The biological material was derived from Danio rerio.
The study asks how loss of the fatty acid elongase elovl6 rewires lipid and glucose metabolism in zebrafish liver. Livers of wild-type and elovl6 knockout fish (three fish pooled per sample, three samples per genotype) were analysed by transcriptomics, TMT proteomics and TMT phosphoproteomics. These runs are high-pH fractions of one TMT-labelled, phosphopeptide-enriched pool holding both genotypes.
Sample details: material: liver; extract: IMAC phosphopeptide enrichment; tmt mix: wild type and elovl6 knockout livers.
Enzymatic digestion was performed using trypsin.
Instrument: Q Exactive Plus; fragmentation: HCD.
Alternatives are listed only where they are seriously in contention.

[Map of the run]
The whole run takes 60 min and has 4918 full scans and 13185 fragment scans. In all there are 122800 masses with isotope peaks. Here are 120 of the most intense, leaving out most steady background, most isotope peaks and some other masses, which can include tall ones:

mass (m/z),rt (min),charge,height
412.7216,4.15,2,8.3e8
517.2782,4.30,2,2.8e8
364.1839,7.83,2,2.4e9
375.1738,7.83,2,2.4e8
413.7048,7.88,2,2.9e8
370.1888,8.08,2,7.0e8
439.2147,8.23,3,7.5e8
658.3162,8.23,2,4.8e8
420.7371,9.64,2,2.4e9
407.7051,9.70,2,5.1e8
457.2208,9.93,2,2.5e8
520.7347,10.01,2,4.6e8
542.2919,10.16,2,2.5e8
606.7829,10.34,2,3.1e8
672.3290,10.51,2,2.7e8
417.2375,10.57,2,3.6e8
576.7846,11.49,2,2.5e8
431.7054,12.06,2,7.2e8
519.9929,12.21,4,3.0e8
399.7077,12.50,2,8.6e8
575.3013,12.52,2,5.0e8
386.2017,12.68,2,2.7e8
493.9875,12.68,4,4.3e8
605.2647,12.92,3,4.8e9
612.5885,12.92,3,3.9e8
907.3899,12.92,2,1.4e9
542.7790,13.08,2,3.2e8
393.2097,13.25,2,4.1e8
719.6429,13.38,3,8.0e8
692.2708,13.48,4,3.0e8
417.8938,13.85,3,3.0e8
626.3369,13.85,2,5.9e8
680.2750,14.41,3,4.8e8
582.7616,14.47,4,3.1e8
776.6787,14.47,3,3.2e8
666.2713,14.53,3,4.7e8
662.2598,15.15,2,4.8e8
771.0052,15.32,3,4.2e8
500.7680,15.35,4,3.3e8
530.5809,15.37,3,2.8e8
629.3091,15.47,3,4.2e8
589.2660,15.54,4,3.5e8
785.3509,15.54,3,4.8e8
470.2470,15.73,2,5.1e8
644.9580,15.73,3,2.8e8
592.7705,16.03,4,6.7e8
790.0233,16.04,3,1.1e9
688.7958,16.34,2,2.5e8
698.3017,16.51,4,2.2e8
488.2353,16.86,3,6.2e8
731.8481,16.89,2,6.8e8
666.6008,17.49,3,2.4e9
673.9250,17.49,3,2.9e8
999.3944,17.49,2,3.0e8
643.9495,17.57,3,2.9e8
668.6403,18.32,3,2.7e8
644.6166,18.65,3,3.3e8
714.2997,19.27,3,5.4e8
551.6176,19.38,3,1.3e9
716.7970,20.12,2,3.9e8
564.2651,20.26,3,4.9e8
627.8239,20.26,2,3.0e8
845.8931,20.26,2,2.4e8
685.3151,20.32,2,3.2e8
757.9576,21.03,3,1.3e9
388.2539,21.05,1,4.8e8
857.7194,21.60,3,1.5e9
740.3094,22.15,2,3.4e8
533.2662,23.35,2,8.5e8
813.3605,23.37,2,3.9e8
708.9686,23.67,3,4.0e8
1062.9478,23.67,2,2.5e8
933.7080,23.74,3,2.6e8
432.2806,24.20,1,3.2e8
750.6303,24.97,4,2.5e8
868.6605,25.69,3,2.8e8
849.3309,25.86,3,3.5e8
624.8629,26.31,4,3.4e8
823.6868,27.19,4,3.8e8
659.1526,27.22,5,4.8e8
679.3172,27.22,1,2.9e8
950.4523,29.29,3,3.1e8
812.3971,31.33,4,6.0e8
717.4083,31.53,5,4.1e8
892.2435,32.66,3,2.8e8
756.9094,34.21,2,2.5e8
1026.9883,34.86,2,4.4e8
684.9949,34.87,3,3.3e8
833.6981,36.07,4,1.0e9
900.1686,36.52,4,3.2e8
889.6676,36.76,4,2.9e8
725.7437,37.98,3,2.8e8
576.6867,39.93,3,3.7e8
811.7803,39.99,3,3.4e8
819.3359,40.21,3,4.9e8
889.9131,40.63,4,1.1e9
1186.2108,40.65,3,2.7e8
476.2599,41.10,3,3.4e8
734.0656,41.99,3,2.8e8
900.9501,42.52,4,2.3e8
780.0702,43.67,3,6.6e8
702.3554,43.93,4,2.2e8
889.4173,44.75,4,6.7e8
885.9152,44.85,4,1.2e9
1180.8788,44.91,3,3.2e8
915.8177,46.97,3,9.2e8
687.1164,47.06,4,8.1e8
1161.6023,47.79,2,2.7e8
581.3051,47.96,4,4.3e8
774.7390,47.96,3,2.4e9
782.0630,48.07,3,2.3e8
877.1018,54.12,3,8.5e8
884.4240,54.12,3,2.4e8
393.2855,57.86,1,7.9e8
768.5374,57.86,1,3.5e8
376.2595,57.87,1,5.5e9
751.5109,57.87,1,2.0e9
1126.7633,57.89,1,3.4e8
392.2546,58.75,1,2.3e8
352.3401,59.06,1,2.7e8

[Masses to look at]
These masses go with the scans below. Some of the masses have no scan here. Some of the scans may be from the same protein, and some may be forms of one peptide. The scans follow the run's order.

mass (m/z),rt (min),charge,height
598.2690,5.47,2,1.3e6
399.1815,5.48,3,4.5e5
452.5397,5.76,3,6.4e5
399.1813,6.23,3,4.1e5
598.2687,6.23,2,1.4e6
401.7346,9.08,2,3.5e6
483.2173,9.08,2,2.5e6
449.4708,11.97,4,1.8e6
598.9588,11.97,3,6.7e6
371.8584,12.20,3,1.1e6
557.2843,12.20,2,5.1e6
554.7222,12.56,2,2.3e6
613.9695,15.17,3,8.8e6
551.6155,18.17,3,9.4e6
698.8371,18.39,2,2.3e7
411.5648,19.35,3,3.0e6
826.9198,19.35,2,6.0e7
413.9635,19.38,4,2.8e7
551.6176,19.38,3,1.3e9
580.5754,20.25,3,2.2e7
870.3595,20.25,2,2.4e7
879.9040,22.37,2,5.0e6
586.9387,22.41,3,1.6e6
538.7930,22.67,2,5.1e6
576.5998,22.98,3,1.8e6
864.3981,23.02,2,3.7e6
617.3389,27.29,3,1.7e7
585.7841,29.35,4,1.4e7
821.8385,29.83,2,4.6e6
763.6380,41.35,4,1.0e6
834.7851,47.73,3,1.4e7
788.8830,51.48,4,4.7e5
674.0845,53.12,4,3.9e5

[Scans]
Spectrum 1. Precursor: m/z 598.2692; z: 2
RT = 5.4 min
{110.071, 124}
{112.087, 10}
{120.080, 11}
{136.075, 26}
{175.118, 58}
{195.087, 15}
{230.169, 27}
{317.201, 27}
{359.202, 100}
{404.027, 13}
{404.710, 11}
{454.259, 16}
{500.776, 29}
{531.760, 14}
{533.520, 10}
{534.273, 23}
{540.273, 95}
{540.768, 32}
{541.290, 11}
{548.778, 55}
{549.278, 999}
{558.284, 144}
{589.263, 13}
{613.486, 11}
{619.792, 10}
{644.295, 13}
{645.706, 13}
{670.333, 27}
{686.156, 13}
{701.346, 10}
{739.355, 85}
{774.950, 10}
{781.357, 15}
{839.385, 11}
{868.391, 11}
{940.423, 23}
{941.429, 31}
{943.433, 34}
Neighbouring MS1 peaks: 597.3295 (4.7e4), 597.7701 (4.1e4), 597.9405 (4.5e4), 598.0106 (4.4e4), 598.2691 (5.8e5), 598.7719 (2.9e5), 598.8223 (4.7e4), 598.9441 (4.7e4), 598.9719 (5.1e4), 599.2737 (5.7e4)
Matched peaks:
mz,ion
175.118,y1 +R
359.202,y3 +PS
317.201,b1 +[TMT6plex]-S
454.259,b2 +H
541.290,b3 +S
670.333,b4 +E
644.295,y6-H3PO4
781.357,y7-H3PO4
739.355,b5-H3PO4
549.278,precursor-H3PO4++
589.263,precursor-H2O++
110.071,imm(H)
112.087,imm(R-NH3)
230.169,cleaved tag
Match: [TMT6plex]-SHSES[Phospho]PSR
Conf.: 99%
Next best: n/a
Protein: APC regulator of WNT-signaling pathway (apc, A0A0R4IWH7)

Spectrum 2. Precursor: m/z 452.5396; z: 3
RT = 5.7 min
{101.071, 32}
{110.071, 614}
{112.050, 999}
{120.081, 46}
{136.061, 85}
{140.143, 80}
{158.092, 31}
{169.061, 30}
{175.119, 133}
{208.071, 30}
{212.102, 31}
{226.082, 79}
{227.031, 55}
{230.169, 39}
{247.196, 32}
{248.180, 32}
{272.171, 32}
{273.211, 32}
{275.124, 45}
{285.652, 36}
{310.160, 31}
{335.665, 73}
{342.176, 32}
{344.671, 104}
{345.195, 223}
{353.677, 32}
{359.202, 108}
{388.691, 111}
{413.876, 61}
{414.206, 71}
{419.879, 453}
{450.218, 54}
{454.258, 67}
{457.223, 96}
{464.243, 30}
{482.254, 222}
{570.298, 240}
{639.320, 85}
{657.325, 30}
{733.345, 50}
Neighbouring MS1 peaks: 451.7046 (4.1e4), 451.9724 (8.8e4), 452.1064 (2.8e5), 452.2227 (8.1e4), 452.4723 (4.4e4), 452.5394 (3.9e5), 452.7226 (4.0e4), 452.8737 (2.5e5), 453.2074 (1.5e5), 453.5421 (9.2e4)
Matched peaks:
mz,ion
175.119,y1 +R
359.202,y3 +PS
570.298,y5 +PN
285.652,y5++
345.195,b1 +[TMT6plex]-D
482.254,b2 +H
310.160,b3++ +H
158.092,y1-NH3
342.176,y3-NH3
639.320,y6-H3PO4
388.691,y7-H3PO4++
457.223,y8-H3PO4++
464.243,b2-H2O
344.671,b4-H3PO4++
450.218,b6-H3PO4++
454.258,a2
419.879,precursor-H3PO4+++
212.102,internal PN
275.124,internal HH
110.071,imm(H)
230.169,cleaved tag
Match: [TMT6plex]-DHHS[Phospho]PNPSR
Conf.: 99%
Next best: n/a
Protein: Multiple myeloma tumor-associated protein 2 (zgc:63882, F1QZ61)

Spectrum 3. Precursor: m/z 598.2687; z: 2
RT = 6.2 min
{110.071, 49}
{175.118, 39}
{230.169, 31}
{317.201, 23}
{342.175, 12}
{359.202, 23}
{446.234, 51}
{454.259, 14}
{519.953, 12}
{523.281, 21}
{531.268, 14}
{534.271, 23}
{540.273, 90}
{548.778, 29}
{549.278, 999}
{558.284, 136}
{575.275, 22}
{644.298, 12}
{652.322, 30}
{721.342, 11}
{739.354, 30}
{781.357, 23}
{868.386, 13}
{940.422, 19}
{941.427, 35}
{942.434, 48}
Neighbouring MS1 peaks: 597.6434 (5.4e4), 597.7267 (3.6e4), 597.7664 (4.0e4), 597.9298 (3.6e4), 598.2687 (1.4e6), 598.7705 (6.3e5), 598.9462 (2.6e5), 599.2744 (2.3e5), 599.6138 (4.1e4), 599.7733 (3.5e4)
The same precursor as scan 1. A modification may sit on another residue here, which would move the fragments between the two sites. Recurring here: that scan's b1, b2, y1 and y3.
Matched peaks:
mz,ion
175.118,y1 +R
359.202,y3 +PS
446.234,y4 +S
575.275,y5 +E
317.201,b1 +[TMT6plex]-S
454.259,b2 +H
342.175,y3-NH3
644.298,y6-H3PO4
781.357,y7-H3PO4
523.281,b3-H3PO4
652.322,b4-H3PO4
739.354,b5-H3PO4
549.278,precursor-H3PO4++
110.071,imm(H)
230.169,cleaved tag
Match: [TMT6plex]-SHS[Phospho]ESPSR
Conf.: 99%
Next best: n/a
Protein: APC regulator of WNT-signaling pathway (apc, A0A0R4IWH7)

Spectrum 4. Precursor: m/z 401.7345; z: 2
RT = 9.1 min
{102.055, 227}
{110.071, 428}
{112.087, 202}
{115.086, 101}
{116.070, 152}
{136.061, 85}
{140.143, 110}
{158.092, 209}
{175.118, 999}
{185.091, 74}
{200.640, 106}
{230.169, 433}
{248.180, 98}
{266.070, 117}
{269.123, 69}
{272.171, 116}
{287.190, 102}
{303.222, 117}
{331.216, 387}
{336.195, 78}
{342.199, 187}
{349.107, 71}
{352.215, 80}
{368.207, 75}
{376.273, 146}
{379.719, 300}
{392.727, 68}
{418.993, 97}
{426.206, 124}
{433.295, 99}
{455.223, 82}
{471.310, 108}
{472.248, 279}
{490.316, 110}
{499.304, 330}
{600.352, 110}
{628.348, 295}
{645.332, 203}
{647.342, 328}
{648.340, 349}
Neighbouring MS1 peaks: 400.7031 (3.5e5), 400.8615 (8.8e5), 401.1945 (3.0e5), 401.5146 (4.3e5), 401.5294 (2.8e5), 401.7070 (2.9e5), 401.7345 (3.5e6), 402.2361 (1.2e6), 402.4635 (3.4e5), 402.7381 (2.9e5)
Matched peaks: no ion series assigned
Match: no confident match

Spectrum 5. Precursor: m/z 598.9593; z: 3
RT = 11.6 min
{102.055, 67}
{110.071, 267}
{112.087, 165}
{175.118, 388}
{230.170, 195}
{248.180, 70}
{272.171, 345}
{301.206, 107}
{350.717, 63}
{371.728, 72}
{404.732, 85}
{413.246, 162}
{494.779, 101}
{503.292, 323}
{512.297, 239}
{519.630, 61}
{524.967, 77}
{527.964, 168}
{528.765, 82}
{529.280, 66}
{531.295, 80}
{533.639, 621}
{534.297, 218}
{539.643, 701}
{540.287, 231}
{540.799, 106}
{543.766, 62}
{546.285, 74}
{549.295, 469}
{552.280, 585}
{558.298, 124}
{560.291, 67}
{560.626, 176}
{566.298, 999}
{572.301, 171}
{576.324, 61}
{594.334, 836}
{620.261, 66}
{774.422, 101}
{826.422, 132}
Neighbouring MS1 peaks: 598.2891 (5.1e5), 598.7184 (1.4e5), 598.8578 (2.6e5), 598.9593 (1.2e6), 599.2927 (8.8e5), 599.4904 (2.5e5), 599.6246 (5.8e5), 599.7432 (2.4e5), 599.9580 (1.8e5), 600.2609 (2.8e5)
Matched peaks:
mz,ion
175.118,y1 +R
594.334,y5
301.206,b1 +[TMT6plex]-A
371.728,b4++ +ERR
774.422,y7-H3PO4
413.246,b5-H3PO4++
552.280,b7-H3PO4++
566.298,precursor-H3PO4+++
102.055,imm(E)
112.087,imm(R-NH3)
230.170,cleaved tag
Match: [TMT6plex]-AERRT[Phospho]PT[Phospho]PPPQR
Conf.: 90%
Next best: n/a
Protein: Multiple myeloma tumor-associated protein 2 (zgc:63882, F1QZ61)

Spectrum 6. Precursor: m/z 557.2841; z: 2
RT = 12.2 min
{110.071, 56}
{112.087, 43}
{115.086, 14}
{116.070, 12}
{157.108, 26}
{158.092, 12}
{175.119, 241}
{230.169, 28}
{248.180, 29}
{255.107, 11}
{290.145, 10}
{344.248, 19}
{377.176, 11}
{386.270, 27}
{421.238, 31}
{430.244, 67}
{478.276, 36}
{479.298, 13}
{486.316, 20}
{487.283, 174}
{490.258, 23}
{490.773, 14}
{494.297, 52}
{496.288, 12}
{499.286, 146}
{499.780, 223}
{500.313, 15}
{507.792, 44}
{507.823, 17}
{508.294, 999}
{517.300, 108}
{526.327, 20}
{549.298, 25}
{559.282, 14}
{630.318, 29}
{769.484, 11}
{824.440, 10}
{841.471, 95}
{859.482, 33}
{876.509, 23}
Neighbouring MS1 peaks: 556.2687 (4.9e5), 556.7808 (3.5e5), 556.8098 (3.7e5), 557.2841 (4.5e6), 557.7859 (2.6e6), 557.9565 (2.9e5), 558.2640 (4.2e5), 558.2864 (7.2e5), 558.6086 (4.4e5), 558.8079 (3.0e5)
Matched peaks:
mz,ion
175.119,y1 +R
290.145,y2 +D
377.176,y3 +S
490.258,y4 +L
386.270,b1 +[TMT6plex]-R
157.108,y1-H2O
158.092,y1-NH3
559.282,y5-H3PO4
630.318,y6-H3PO4
526.327,b3-H3PO4
841.471,b6-H3PO4
421.238,b6-H3PO4++
508.294,precursor-H3PO4++
112.087,imm(R-NH3)
230.169,cleaved tag
Match: [TMT6plex]-RAS[Phospho]LSDR
Conf.: 99%
Next best: n/a
Protein: Protein phosphatase 1 regulatory inhibitor subunit 16B isoform X2 (ppp1r16b, A0AC58JWN8)

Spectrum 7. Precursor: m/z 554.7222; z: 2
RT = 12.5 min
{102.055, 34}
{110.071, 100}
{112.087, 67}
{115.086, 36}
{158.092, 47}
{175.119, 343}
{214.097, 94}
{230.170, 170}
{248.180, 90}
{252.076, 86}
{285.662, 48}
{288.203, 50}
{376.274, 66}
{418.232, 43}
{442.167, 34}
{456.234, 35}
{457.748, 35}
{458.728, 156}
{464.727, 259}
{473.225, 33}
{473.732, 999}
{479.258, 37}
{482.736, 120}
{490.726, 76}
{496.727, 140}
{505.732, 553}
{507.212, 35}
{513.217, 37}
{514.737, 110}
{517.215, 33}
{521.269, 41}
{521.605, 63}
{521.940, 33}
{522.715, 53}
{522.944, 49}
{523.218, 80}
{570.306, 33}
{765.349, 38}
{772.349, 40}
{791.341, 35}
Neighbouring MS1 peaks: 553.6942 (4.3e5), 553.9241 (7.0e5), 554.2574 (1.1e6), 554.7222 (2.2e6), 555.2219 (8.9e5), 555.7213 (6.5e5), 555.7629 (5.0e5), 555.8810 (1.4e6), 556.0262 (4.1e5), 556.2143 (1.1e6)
Matched peaks: no ion series assigned
Match: no confident match

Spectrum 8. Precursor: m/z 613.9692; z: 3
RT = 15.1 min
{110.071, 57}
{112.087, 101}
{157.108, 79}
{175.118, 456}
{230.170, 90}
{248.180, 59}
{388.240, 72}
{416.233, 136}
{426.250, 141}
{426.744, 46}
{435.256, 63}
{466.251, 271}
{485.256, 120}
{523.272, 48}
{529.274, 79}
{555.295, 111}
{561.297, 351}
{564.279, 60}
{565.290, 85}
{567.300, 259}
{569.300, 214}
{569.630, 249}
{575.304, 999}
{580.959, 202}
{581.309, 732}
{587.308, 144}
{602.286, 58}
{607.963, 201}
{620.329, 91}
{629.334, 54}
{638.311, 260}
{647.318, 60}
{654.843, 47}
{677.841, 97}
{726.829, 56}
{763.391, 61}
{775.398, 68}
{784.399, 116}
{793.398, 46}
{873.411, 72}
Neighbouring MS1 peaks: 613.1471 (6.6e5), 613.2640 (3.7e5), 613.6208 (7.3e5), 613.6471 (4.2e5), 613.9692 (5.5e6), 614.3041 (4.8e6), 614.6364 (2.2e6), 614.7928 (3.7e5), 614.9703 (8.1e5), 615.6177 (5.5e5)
Matched peaks:
mz,ion
175.118,y1 +R
388.240,y3 +GR
435.256,y7++
416.233,b2 +[TMT6plex]-AD
726.829,b11++
157.108,y1-H2O
426.744,y7-NH3++
485.256,b3-H2O
873.411,b7-H3PO4
620.329,b10-H3PO4++
677.841,b11-H3PO4++
784.399,b13-H3PO4++
581.309,precursor-H3PO4+++
607.963,precursor-H2O+++
112.087,imm(R-NH3)
230.170,cleaved tag
Match: [TMT6plex]-ADSTAS[Phospho]EPLRN[Deamidated]GRR
Conf.: 65%
Next best: n/a
Protein: Pleckstrin homology domain-containing family M member 2 (plekhm2, B3DJE5), if the peptide is right

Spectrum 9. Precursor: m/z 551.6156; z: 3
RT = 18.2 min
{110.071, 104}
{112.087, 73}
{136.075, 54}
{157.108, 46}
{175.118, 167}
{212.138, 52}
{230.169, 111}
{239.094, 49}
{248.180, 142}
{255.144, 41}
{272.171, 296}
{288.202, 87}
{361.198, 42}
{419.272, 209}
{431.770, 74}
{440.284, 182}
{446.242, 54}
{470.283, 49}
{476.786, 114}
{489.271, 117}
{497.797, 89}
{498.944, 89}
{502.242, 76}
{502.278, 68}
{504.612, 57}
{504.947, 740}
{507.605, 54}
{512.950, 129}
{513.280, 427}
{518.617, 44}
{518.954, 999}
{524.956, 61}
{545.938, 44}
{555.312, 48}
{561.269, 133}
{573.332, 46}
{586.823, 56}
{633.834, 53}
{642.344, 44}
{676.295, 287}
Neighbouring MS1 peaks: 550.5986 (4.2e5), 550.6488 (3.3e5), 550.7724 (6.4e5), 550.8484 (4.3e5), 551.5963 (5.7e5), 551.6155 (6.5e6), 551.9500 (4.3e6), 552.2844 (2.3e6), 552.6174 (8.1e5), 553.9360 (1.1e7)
Matched peaks:
mz,ion
175.118,y1 +R
272.171,y2 +P
489.271,y7++
446.242,b2 +[TMT6plex]-SE
561.269,b3 +D
676.295,b4 +D
157.108,y1-H2O
255.144,y2-NH3
440.284,y7-H3PO4++
497.797,y8-H3PO4++
555.312,y9-H3PO4++
642.344,b9-H3PO4++
518.954,precursor-H3PO4+++
545.938,precursor-NH3+++
112.087,imm(R-NH3)
230.169,cleaved tag
Match: [TMT6plex]-SEDDILRRS[Phospho]PR
Conf.: 99%
Next best: n/a
Protein: Calnexin (canx, F1QKS4)

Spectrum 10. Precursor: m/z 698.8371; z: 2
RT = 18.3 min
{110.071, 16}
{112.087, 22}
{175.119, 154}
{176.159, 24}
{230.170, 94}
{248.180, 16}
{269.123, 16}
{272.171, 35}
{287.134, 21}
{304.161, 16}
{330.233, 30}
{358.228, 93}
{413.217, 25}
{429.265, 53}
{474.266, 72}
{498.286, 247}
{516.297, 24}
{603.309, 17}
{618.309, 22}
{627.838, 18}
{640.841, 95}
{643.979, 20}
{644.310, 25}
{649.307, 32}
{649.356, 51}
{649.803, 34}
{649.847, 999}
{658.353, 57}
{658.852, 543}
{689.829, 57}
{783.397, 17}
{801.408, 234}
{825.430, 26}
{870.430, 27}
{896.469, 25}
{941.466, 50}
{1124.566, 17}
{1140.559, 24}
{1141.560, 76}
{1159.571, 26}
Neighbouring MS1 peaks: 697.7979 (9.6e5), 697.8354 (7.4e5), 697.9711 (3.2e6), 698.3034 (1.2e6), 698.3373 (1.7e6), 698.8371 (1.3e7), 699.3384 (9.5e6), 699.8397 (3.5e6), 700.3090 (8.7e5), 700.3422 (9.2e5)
Matched peaks:
mz,ion
175.119,y1 +R
304.161,y2 +E
474.266,y4 +AV
603.309,y5 +E
801.408,y7 +PT
358.228,b1 +[TMT6plex]-Q
429.265,b2 +A
287.134,y2-NH3
783.397,y7-H2O
870.430,y8-H3PO4
941.466,y9-H3PO4
498.286,b3-H3PO4
825.430,b6-H3PO4
896.469,b7-H3PO4
1124.566,b9-H3PO4
330.233,a1
649.847,precursor-H3PO4++
689.829,precursor-H2O++
112.087,imm(R-NH3)
230.170,cleaved tag
Match: [TMT6plex]-QAS[Phospho]PTEAVER
Conf.: 99%
Next best: n/a
Protein: Pumilio homolog 2 (pum2, A0A8M1NFM3)

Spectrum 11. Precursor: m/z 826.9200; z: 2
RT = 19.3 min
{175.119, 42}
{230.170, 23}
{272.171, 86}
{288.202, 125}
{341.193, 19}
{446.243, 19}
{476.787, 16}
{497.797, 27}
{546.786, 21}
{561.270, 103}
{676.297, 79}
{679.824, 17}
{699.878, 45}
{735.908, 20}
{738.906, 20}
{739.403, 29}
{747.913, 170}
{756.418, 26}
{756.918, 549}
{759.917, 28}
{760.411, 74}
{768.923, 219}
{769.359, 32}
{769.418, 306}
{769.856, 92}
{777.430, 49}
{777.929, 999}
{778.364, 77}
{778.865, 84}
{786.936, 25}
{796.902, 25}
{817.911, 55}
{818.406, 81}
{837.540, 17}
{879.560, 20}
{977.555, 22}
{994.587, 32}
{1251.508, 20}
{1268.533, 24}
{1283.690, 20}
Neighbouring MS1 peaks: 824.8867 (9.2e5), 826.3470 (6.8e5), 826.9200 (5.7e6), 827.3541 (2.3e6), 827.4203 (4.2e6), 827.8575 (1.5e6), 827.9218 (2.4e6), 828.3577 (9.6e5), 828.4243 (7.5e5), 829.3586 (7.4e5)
Same neutral mass as scan 9, at another charge. Shared peaks include that scan's b2, b3, b4, y1 and y2.
Matched peaks:
mz,ion
175.119,y1 +R
272.171,y2 +P
546.786,y8++
446.243,b2 +[TMT6plex]-SE
561.270,b3 +D
676.297,b4 +D
341.193,y3-H3PO4
879.560,y7-H3PO4
994.587,y8-H3PO4
497.797,y8-H3PO4++
1283.690,b9-H3PO4
777.929,precursor-H3PO4++
817.911,precursor-H2O++
818.406,precursor-NH3++
230.170,cleaved tag
Match: [TMT6plex]-SEDDILRRS[Phospho]PR
Conf.: 99%
Next best: n/a
Protein: Calnexin (canx, F1QKS4)

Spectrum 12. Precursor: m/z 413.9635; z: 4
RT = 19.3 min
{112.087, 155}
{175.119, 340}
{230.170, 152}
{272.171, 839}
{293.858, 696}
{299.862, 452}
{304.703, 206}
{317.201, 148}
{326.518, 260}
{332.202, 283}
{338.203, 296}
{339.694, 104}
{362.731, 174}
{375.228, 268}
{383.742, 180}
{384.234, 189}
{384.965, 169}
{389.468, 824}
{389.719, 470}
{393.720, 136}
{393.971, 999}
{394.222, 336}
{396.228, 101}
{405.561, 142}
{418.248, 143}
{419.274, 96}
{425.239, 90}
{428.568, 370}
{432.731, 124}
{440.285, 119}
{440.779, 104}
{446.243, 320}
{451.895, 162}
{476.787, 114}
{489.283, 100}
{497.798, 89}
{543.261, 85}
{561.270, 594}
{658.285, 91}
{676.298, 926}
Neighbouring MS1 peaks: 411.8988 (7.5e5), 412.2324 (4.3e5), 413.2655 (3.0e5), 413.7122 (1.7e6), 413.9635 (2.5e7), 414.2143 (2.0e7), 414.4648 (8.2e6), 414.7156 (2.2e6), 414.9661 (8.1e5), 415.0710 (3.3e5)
The same neutral mass as scan 9, in a different charge state. Recurring here: that scan's b2, b3, b4, y1 and y2.
Matched peaks:
mz,ion
175.119,y1 +R
272.171,y2 +P
432.731,y6++
326.518,y7+++ +I
317.201,b1 +[TMT6plex]-S
446.243,b2 +E
561.270,b3 +D
676.298,b4 +D
405.561,b8+++
383.742,y6-H3PO4++
440.285,y7-H3PO4++
497.798,y8-H3PO4++
543.261,b3-H2O
658.285,b4-H2O
418.248,a2
389.468,precursor-H3PO4++++
112.087,imm(R-NH3)
230.170,cleaved tag
389.719,precursor-H3PO4++++ 13C
Match: [TMT6plex]-SEDDILRRS[Phospho]PR
Conf.: 99%
Next best: n/a
Protein: Calnexin (canx, F1QKS4)

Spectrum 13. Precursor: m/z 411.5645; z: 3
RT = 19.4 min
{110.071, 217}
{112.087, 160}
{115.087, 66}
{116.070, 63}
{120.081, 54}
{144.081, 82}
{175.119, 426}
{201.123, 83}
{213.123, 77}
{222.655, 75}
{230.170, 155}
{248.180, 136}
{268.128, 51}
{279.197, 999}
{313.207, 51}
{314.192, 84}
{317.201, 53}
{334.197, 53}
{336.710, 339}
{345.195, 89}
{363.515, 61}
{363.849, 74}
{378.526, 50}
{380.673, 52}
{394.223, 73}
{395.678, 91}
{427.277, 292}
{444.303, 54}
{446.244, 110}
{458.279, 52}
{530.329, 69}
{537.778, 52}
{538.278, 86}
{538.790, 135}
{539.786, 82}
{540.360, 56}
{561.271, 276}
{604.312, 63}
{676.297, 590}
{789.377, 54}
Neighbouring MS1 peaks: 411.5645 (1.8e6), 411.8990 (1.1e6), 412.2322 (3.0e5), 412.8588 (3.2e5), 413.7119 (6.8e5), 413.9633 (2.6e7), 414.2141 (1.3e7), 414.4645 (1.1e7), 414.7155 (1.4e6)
Relative to scan 12, the neutral mass is about 420.15 Da lighter. Shared peaks include scan 12's b1, b2, b3, b4 and y1. Moved by the same mass, divided by the ion's charge: scan 12's y6++ to 222.655 (y3++ here).
Matched peaks:
mz,ion
175.119,y1 +R
444.303,y3 +LR
222.655,y3++
279.197,y4++ +I
336.710,y5++ +D
394.223,y6++ +D
317.201,b1 +[TMT6plex]-S
446.244,b2 +E
561.271,b3 +D
676.297,b4 +D
789.377,b5 +I
313.207,y2-H2O
314.192,y2-NH3
427.277,y3-NH3
540.360,y4-NH3
112.087,imm(R-NH3)
230.170,cleaved tag
Match: [TMT6plex]-SEDDILRR
Conf.: 99%
Next best: n/a
Protein: Calnexin (canx, F1QKS4)

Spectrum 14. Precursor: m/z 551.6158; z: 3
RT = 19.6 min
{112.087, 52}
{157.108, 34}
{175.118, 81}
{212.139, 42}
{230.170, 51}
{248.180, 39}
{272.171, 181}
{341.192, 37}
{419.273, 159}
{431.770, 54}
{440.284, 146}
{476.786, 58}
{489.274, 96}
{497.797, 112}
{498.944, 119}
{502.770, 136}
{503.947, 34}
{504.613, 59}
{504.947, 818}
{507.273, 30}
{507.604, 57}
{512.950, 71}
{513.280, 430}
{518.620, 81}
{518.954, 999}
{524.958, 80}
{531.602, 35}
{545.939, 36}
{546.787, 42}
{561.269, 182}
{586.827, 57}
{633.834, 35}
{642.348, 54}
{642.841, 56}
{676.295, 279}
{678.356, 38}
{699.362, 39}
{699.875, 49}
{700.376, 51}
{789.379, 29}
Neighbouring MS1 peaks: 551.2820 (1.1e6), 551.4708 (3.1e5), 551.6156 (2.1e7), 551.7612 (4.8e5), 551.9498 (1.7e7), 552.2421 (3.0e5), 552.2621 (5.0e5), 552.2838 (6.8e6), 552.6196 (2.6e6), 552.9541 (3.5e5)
Same neutral mass as scan 11, in a different charge state and at about the same time. Recurring here: that scan's b3, b4, y1, y2 and y8++.
Matched peaks:
mz,ion
175.118,y1 +R
272.171,y2 +P
489.274,y7++
546.787,y8++ +D
561.269,b3 +[TMT6plex]-SED
676.295,b4 +D
789.379,b5 +I
157.108,y1-H2O
341.192,y3-H3PO4
440.284,y7-H3PO4++
497.797,y8-H3PO4++
642.348,b9-H3PO4++
518.954,precursor-H3PO4+++
545.939,precursor-NH3+++
112.087,imm(R-NH3)
230.170,cleaved tag
Match: [TMT6plex]-SEDDILRRS[Phospho]PR
Conf.: 99%
Next best: n/a
Protein: Calnexin (canx, F1QKS4)

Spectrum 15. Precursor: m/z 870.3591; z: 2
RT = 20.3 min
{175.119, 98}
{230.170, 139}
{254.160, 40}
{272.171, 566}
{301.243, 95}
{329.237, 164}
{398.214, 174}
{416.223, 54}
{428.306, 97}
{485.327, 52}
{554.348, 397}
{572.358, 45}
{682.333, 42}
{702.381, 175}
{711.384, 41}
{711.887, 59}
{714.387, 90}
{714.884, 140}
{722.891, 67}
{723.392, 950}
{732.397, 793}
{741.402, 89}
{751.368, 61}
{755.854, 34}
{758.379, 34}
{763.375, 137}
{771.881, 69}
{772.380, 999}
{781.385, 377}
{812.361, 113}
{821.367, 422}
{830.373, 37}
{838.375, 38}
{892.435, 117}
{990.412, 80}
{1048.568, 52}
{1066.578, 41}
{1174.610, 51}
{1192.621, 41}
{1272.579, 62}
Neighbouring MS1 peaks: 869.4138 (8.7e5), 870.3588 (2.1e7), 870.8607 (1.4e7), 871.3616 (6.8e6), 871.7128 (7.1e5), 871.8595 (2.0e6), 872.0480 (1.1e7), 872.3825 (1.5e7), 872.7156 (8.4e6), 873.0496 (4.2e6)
Matched peaks:
mz,ion
175.119,y1 +R
272.171,y2 +P
329.237,b1 +[TMT6plex]-V
428.306,b2 +V
485.327,b3 +G
254.160,y2-H2O
398.214,y4-H3PO4
990.412,y9-H3PO4
554.348,b4-H3PO4
301.243,a1
821.367,precursor-H3PO4++
230.170,cleaved tag
Match: [TMT6plex]-VVGS[Phospho]PGS[Phospho]RDGS[Phospho]PR
Conf.: 95%
Next best: n/a
Protein: Pre-mRNA-splicing factor CWC22 homolog (cwc22, Q08C72)

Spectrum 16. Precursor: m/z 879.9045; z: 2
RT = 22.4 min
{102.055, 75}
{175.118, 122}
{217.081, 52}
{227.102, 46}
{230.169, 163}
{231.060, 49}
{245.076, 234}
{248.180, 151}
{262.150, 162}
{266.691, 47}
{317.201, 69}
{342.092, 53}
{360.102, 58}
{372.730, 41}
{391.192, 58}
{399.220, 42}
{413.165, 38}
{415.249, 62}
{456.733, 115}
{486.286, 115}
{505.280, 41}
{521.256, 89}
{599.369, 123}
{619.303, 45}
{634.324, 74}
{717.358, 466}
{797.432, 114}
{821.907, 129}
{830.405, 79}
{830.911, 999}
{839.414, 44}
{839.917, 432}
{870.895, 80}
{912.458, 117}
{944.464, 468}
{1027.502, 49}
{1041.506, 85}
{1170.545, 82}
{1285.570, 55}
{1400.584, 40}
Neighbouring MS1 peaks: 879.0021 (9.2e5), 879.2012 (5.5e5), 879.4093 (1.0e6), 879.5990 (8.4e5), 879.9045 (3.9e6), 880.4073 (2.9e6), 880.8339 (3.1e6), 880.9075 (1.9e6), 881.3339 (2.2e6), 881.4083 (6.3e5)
Matched peaks:
mz,ion
175.118,y1 +R
262.150,y2 +S
391.192,y3 +E
619.303,y5 +VE
944.464,y8 +PEV
317.201,b1 +[TMT6plex]-S
505.280,b3 +TS
634.324,b4 +E
1027.502,y9-H3PO4
717.358,b5-H3PO4
830.911,precursor-H3PO4++
870.895,precursor-H2O++
217.081,internal SE
227.102,internal PE
102.055,imm(E)
230.169,cleaved tag
Match: [TMT6plex]-STSET[Phospho]PEVVEESR
Conf.: 99%
Next best: n/a
Protein: Testis-expressed 264, ER-phagy receptor a (tex264a, Q6P018)

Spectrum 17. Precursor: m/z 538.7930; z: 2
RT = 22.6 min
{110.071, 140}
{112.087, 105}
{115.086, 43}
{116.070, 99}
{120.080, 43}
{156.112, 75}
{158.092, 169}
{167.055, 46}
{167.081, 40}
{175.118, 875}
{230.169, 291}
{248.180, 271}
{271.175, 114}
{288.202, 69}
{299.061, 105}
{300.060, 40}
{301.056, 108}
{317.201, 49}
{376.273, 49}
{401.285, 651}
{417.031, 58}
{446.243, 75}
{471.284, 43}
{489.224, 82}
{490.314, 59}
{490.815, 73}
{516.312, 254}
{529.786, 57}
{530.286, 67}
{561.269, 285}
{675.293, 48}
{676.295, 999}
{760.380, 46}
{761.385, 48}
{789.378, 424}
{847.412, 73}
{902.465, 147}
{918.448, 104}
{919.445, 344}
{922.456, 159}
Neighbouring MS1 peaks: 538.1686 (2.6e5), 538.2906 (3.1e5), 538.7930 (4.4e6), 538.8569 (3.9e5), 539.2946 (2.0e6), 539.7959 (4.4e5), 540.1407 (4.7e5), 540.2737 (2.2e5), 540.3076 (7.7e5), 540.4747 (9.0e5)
Against scan 13, the neutral mass is about 156.10 Da lighter. Recurring here: that scan's b1, b2, b3, b4, b5 and y1. Shifted by that mass: that scan's y3 to 288.202 (y2 here).
Matched peaks:
mz,ion
175.118,y1 +R
288.202,y2 +L
401.285,y3 +I
516.312,y4 +D
760.380,y6 +ED
317.201,b1 +[TMT6plex]-S
446.243,b2 +E
561.269,b3 +D
676.295,b4 +D
789.378,b5 +I
902.465,b6 +L
158.092,y1-NH3
271.175,y2-NH3
761.385,a5
529.786,precursor-H2O++
112.087,imm(R-NH3)
230.169,cleaved tag
530.286,precursor-H2O++ 13C
Match: [TMT6plex]-SEDDILR
Conf.: 90%
Next best: [TMT6plex]-SEDDLLR [10%]
Mass alone cannot separate the I and L versions.
Protein: Calnexin (canx, F1QKS4)

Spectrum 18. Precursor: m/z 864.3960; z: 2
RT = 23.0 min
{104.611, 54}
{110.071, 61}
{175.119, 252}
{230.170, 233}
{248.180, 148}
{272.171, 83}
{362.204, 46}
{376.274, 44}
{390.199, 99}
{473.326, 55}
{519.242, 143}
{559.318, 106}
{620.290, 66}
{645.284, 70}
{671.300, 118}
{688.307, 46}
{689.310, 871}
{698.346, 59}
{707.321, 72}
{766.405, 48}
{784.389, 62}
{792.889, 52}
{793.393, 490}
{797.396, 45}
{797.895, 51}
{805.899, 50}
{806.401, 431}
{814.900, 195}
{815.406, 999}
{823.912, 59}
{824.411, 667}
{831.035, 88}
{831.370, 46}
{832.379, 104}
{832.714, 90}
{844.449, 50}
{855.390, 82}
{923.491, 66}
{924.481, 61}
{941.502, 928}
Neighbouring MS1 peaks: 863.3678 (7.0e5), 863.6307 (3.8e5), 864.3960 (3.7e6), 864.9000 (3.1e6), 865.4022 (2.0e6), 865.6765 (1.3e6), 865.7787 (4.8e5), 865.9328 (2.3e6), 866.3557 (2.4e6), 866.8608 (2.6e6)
Matched peaks:
mz,ion
175.119,y1 +R
559.318,y5
844.449,y8 +PST
941.502,y9 +P
390.199,b1 +[TMT6plex]-C[Carbamidomethyl]
519.242,b2 +E
620.290,b3 +T
923.491,y9-H2O
924.481,y9-NH3
689.310,b4-H3PO4
362.204,a1
815.406,precursor-H3PO4++
855.390,precursor-H2O++
230.170,cleaved tag
Match: [TMT6plex]-C[Carbamidomethyl]ETS[Phospho]PPSTPSSIR
Conf.: 99%
Next best: n/a
Protein: Liprin-alpha-1 isoform X1 (ppfia1, A0AC58HS31)

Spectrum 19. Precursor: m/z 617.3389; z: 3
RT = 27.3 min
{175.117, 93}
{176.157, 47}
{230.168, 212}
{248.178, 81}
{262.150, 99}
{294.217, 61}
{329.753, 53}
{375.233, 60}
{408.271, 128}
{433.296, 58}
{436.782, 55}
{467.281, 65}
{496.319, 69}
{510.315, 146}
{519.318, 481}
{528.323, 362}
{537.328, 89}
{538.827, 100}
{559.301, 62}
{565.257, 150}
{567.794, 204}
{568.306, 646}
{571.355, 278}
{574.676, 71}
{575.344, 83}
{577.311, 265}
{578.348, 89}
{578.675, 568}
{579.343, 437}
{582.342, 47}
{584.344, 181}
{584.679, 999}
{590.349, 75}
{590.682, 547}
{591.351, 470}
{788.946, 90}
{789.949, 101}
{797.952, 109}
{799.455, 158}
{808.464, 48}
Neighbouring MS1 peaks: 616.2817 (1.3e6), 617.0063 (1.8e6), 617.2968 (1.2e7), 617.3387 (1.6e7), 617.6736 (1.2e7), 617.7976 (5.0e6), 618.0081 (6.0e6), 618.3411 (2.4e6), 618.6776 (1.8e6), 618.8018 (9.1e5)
Matched peaks:
mz,ion
433.296,y2 +GK[TMT6plex]
294.217,b1++ +[TMT6plex]-K[TMT6plex]
408.271,b3++ +VE
436.782,b4++ +G
510.315,b5++ +F
538.827,b6++ +G
582.342,b7++ +S
584.679,precursor-H3PO4+++
230.168,cleaved tag
Match: [TMT6plex]-K[TMT6plex]VEGFGSSS[Phospho]GK[TMT6plex]
Conf.: 55%
Next best: [TMT6plex]-K[TMT6plex]VEGFGSS[Phospho]SGK[TMT6plex] [35%]; [TMT6plex]-K[TMT6plex]VEGFGS[Phospho]SSGK[TMT6plex] [5%]
These differ only in where the modification sits.
Protein: Peptidyl-prolyl cis-trans isomerase (ppiaa, A0A8M1PHT1)

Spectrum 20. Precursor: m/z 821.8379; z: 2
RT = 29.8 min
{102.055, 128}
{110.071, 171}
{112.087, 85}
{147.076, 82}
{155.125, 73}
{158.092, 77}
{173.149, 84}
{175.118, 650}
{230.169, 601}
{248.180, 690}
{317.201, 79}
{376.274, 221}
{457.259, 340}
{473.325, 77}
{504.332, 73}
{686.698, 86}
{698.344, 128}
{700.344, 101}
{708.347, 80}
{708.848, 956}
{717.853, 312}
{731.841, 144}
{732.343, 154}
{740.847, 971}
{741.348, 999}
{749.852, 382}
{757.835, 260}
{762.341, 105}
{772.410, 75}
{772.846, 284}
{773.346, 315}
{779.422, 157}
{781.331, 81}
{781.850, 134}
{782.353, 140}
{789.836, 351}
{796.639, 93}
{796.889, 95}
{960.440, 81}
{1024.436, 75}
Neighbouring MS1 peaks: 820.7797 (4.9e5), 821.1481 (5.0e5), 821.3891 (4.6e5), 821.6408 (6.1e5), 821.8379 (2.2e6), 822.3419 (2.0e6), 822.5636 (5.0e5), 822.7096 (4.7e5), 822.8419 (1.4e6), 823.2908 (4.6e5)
Matched peaks:
mz,ion
175.118,y1 +R
317.201,b1 +[TMT6plex]-S
158.092,y1-NH3
762.341,y6-CH4SO
1024.436,y8-CH4SO
457.259,b3-H3PO4
772.846,precursor-H3PO4++
789.836,precursor-CH4SO++
102.055,imm(E)
112.087,imm(R-NH3)
230.169,cleaved tag
773.346,precursor-H3PO4++ 13C
Match: [TMT6plex]-SGT[Phospho]FDM[Oxidation]LEM[Oxidation]DR
Conf.: 85%
Next best: [TMT6plex]-S[Phospho]GTFDM[Oxidation]LEM[Oxidation]DR [5%]
These differ only in where the modification sits.
Protein: 4'-phosphopantetheine phosphatase (pank4, A0A8M2B2I2)

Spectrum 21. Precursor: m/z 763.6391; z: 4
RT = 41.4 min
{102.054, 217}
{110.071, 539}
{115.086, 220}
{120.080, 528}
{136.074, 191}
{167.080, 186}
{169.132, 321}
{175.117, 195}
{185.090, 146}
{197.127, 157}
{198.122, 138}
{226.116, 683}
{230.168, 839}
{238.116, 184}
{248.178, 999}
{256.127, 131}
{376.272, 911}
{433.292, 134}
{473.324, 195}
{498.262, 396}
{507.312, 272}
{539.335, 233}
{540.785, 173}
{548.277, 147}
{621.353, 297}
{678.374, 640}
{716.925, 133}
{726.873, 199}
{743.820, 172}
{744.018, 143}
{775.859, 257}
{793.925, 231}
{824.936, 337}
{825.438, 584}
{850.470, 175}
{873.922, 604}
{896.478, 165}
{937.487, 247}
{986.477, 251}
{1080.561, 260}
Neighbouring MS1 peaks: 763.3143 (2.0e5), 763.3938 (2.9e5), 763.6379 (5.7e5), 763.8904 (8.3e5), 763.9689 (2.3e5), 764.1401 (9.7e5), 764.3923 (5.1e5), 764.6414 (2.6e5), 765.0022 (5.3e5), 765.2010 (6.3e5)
Matched peaks:
mz,ion
376.272,y1 +K[TMT6plex]
507.312,y2 +M
621.353,y3 +N
678.374,y4 +G
825.438,y5 +F
896.478,y6 +A
1080.561,y8 +PS
540.785,y8++
775.859,b9++
873.922,b11++ +PV
986.477,b13++ +PQ
726.873,b9-H3PO4++
824.936,b11-H3PO4++
937.487,b13-H3PO4++
167.080,internal PS-H2O
169.132,internal PV-CO
185.090,internal PS
197.127,internal PV
198.122,internal PQ-CO
226.116,internal PQ
238.116,internal PSA-H2O
256.127,internal PSA
102.054,imm(E)
120.080,imm(F)
230.168,cleaved tag
Match: [TMT6plex]-TTS[Phospho]FAESC[Carbamidomethyl]K[TMT6plex]PVPQPSAFGNMK[TMT6plex]
Conf.: 40%
Next best: [TMT6plex]-T[Phospho]TSFAESC[Carbamidomethyl]K[TMT6plex]PVPQPSAFGNMK[TMT6plex] [25%]; [TMT6plex]-TT[Phospho]SFAESC[Carbamidomethyl]K[TMT6plex]PVPQPSAFGNMK[TMT6plex] [20%]; [TMT6plex]-TTSFAES[Phospho]C[Carbamidomethyl]K[TMT6plex]PVPQPSAFGNMK[TMT6plex] [5%]
These differ only in where the modification sits.
Protein: Glycogen synthase kinase 3 beta, genome duplicate b isoform X1 (gsk3bb, A0AC58J4F2)

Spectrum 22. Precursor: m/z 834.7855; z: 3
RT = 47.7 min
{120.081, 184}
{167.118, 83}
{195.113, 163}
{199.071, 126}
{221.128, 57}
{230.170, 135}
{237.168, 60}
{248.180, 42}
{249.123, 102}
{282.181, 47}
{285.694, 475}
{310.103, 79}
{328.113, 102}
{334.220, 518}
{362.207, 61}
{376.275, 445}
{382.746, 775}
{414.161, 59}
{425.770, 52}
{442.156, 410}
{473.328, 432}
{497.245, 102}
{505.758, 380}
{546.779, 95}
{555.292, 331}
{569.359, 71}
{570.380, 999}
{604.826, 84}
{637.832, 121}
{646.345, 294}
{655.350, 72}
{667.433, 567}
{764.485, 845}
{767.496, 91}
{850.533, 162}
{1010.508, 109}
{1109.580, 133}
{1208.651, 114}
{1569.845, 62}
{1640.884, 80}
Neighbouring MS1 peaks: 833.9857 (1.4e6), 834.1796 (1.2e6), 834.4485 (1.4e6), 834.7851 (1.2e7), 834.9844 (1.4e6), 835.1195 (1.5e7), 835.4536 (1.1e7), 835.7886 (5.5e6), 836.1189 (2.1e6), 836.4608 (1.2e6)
Matched peaks:
mz,ion
376.275,y1 +K[TMT6plex]
473.328,y2 +P
237.168,y2++
570.380,y3 +P
285.694,y3++
667.433,y4 +P
334.220,y4++
764.485,y5 +P
382.746,y5++
199.071,b2-H3PO4
328.113,b3-H3PO4
442.156,b4-H3PO4
1010.508,b7-H3PO4
505.758,b7-H3PO4++
1109.580,b8-H3PO4
555.292,b8-H3PO4++
1208.651,b9-H3PO4
604.826,b9-H3PO4++
655.350,b10-H3PO4++
1569.845,b12-H3PO4
1640.884,b13-H3PO4
167.118,internal PP-CO
195.113,internal PP
221.128,internal TF-CO
249.123,internal TF
282.181,internal LAP
362.207,internal TFL
569.359,internal PNK[TMT6plex]
767.496,internal PNK[TMT6plex]VV
120.081,imm(F)
230.170,cleaved tag
Match: [Acetyl]-S[Phospho]SENPNK[TMT6plex]VVTFLAPPPPK[TMT6plex]
Conf.: 75%
Next best: [Acetyl]-SS[Phospho]ENPNK[TMT6plex]VVTFLAPPPPK[TMT6plex] [25%]
These differ only in where the modification sits.
Protein: non-specific serine/threonine protein kinase (wnk1b, A0A8M9PJN9)

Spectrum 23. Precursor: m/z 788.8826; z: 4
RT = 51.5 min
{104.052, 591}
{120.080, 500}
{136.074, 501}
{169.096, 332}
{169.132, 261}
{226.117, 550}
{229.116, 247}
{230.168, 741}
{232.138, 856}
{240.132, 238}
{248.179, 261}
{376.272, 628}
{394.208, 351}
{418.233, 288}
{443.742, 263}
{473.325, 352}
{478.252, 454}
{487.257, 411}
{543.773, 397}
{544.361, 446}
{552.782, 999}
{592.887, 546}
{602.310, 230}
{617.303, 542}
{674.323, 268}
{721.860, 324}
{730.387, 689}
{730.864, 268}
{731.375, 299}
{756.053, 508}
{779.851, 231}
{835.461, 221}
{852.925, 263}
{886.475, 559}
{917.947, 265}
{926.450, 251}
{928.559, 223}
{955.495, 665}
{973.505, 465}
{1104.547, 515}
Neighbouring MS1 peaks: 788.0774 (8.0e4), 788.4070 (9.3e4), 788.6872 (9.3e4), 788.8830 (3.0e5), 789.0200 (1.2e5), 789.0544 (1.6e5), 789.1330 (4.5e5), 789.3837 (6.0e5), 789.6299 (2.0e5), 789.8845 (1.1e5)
Matched peaks:
mz,ion
232.138,y2 +GR
835.461,y5 +K[TMT6plex]MD
418.233,y5++
552.782,y8++ +PGD
779.851,y12++
617.303,b5
730.387,b6 +L
886.475,b8 +GV
973.505,b9 +S
1104.547,b10 +M
543.773,y8-H2O++
674.323,y11-H3PO4++
730.864,y12-H3PO4++
926.450,y15-H3PO4++
955.495,b9-H2O
229.116,internal VE
104.052,imm(M)
136.074,imm(Y)
230.168,cleaved tag
Match: [TMT6plex]-SEGGGLGVSMVEYVLSSS[Phospho]PGDK[TMT6plex]MDGR
Conf.: 50%
Next best: [TMT6plex]-SEGGGLGVSMVEYVLS[Phospho]SSPGDK[TMT6plex]MDGR [20%]; [TMT6plex]-SEGGGLGVSMVEYVLSS[Phospho]SPGDK[TMT6plex]MDGR [20%]
These differ only in where the modification sits.
Protein: Pumilio homolog 2 (pum2, A0A8M1NFM3)

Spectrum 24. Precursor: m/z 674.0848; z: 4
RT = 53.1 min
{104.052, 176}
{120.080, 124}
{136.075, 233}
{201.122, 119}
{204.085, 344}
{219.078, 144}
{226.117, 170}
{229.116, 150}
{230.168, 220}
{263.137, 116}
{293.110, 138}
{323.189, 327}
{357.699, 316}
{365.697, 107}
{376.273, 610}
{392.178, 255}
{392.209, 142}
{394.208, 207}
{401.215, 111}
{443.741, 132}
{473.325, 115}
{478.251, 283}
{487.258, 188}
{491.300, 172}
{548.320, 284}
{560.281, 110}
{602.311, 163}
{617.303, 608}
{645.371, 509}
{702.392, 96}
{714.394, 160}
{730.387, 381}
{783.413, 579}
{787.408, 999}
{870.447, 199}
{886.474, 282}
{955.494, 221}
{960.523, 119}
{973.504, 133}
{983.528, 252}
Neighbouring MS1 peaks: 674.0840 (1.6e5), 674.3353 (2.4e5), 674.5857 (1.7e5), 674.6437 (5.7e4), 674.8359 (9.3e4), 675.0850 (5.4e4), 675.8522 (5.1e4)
Matched peaks:
mz,ion
376.273,y1 +K[TMT6plex]
491.300,y2 +D
548.320,y3 +G
645.371,y4 +P
323.189,y4++
560.281,b4
617.303,b5 +G
730.387,b6 +L
787.408,b7 +G
886.474,b8 +V
973.504,b9 +S
714.394,y5-H3PO4
357.699,y5-H3PO4++
401.215,y6-H3PO4++
955.494,b9-H2O
702.392,a6
201.122,internal LS
219.078,internal SM
229.116,internal VE
263.137,internal YV
293.110,internal EY
392.178,internal VEY
104.052,imm(M)
136.075,imm(Y)
230.168,cleaved tag
Match: [TMT6plex]-SEGGGLGVSMVEYVLSSS[Phospho]PGDK[TMT6plex]
Conf.: 98%
Next best: n/a
Protein: Pumilio homolog 2 (pum2, A0A8M1NFM3)

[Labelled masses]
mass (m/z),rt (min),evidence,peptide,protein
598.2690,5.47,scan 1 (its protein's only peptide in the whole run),[TMT6plex]-SHSES[Phospho]PSR,apc (rests on one peptide)
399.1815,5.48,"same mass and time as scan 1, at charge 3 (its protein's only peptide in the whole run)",[TMT6plex]-SHSES[Phospho]PSR,apc (rests on one peptide)
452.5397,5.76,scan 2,[TMT6plex]-DHHS[Phospho]PNPSR,Multiple myeloma tumor-associated protein 2 (F1QZ61)
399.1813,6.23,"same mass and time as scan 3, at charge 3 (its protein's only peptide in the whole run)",[TMT6plex]-SHS[Phospho]ESPSR,apc (rests on one peptide)
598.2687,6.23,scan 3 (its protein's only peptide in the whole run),[TMT6plex]-SHS[Phospho]ESPSR,apc (rests on one peptide)
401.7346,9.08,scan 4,unlabelled,-
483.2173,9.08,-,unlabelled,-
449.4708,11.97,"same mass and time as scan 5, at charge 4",[TMT6plex]-AERRT[Phospho]PT[Phospho]PPPQR,Multiple myeloma tumor-associated protein 2 (F1QZ61)
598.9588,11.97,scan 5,[TMT6plex]-AERRT[Phospho]PT[Phospho]PPPQR,Multiple myeloma tumor-associated protein 2 (F1QZ61)
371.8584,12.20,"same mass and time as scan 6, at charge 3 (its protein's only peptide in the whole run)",[TMT6plex]-RAS[Phospho]LSDR,ppp1r16b (rests on one peptide)
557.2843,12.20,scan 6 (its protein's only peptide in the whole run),[TMT6plex]-RAS[Phospho]LSDR,ppp1r16b (rests on one peptide)
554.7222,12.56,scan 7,unlabelled,-
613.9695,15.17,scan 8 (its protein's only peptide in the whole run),[TMT6plex]-ADSTAS[Phospho]EPLRN[Deamidated]GRR (uncertain),"plekhm2, if the peptide is right (rests on one peptide)"
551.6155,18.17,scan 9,[TMT6plex]-SEDDILRRS[Phospho]PR,canx
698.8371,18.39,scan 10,[TMT6plex]-QAS[Phospho]PTEAVER,pum2
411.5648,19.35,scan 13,[TMT6plex]-SEDDILRR,canx
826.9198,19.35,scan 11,[TMT6plex]-SEDDILRRS[Phospho]PR,canx
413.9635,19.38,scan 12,[TMT6plex]-SEDDILRRS[Phospho]PR,canx
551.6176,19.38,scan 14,[TMT6plex]-SEDDILRRS[Phospho]PR,canx
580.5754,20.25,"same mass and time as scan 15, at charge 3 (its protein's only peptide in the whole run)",[TMT6plex]-VVGS[Phospho]PGS[Phospho]RDGS[Phospho]PR,cwc22 (rests on one peptide)
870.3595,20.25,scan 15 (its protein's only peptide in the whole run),[TMT6plex]-VVGS[Phospho]PGS[Phospho]RDGS[Phospho]PR,cwc22 (rests on one peptide)
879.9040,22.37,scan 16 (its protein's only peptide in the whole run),[TMT6plex]-STSET[Phospho]PEVVEESR,tex264a (rests on one peptide)
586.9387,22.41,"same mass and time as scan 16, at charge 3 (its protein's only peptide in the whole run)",[TMT6plex]-STSET[Phospho]PEVVEESR,tex264a (rests on one peptide)
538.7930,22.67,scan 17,[TMT6plex]-SEDDILR,canx
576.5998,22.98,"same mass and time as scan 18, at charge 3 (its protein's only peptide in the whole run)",[TMT6plex]-C[Carbamidomethyl]ETS[Phospho]PPSTPSSIR,ppfia1 (rests on one peptide)
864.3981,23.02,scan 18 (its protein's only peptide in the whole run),[TMT6plex]-C[Carbamidomethyl]ETS[Phospho]PPSTPSSIR,ppfia1 (rests on one peptide)
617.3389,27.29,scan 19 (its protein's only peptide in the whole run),[TMT6plex]-K[TMT6plex]VEGFGSSS[Phospho]GK[TMT6plex] (site uncertain),ppiaa (rests on one peptide)
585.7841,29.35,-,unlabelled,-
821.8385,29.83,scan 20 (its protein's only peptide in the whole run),[TMT6plex]-SGT[Phospho]FDM[Oxidation]LEM[Oxidation]DR (site uncertain),pank4 (rests on one peptide)
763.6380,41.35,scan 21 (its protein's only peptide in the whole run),[TMT6plex]-TTS[Phospho]FAESC[Carbamidomethyl]K[TMT6plex]PVPQPSAFGNMK[TMT6plex] (site uncertain),gsk3bb (rests on one peptide)
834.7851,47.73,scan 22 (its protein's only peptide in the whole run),[Acetyl]-S[Phospho]SENPNK[TMT6plex]VVTFLAPPPPK[TMT6plex] (site uncertain),wnk1b (rests on one peptide)
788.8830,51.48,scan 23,[TMT6plex]-SEGGGLGVSMVEYVLSSS[Phospho]PGDK[TMT6plex]MDGR (site uncertain),pum2
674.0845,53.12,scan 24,[TMT6plex]-SEGGGLGVSMVEYVLSSS[Phospho]PGDK[TMT6plex],pum2

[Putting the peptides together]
- Scans 2 and 5: 2 peptides of Multiple myeloma tumor-associated protein 2 (zgc:63882, F1QZ61). These scans cover residues 233-241 and 260-271 of its 306 residues.
- Scans 9, 11, 12, 13, 14 and 17: 3 peptides of Calnexin (canx, F1QKS4). These scans cover residues 583-593 of its 600 residues.
- Scans 10, 23 and 24: 3 peptides of Pumilio homolog 2 (pum2, A0A8M1NFM3). These scans cover residues 204-229 and 300-309 of its 1206 residues.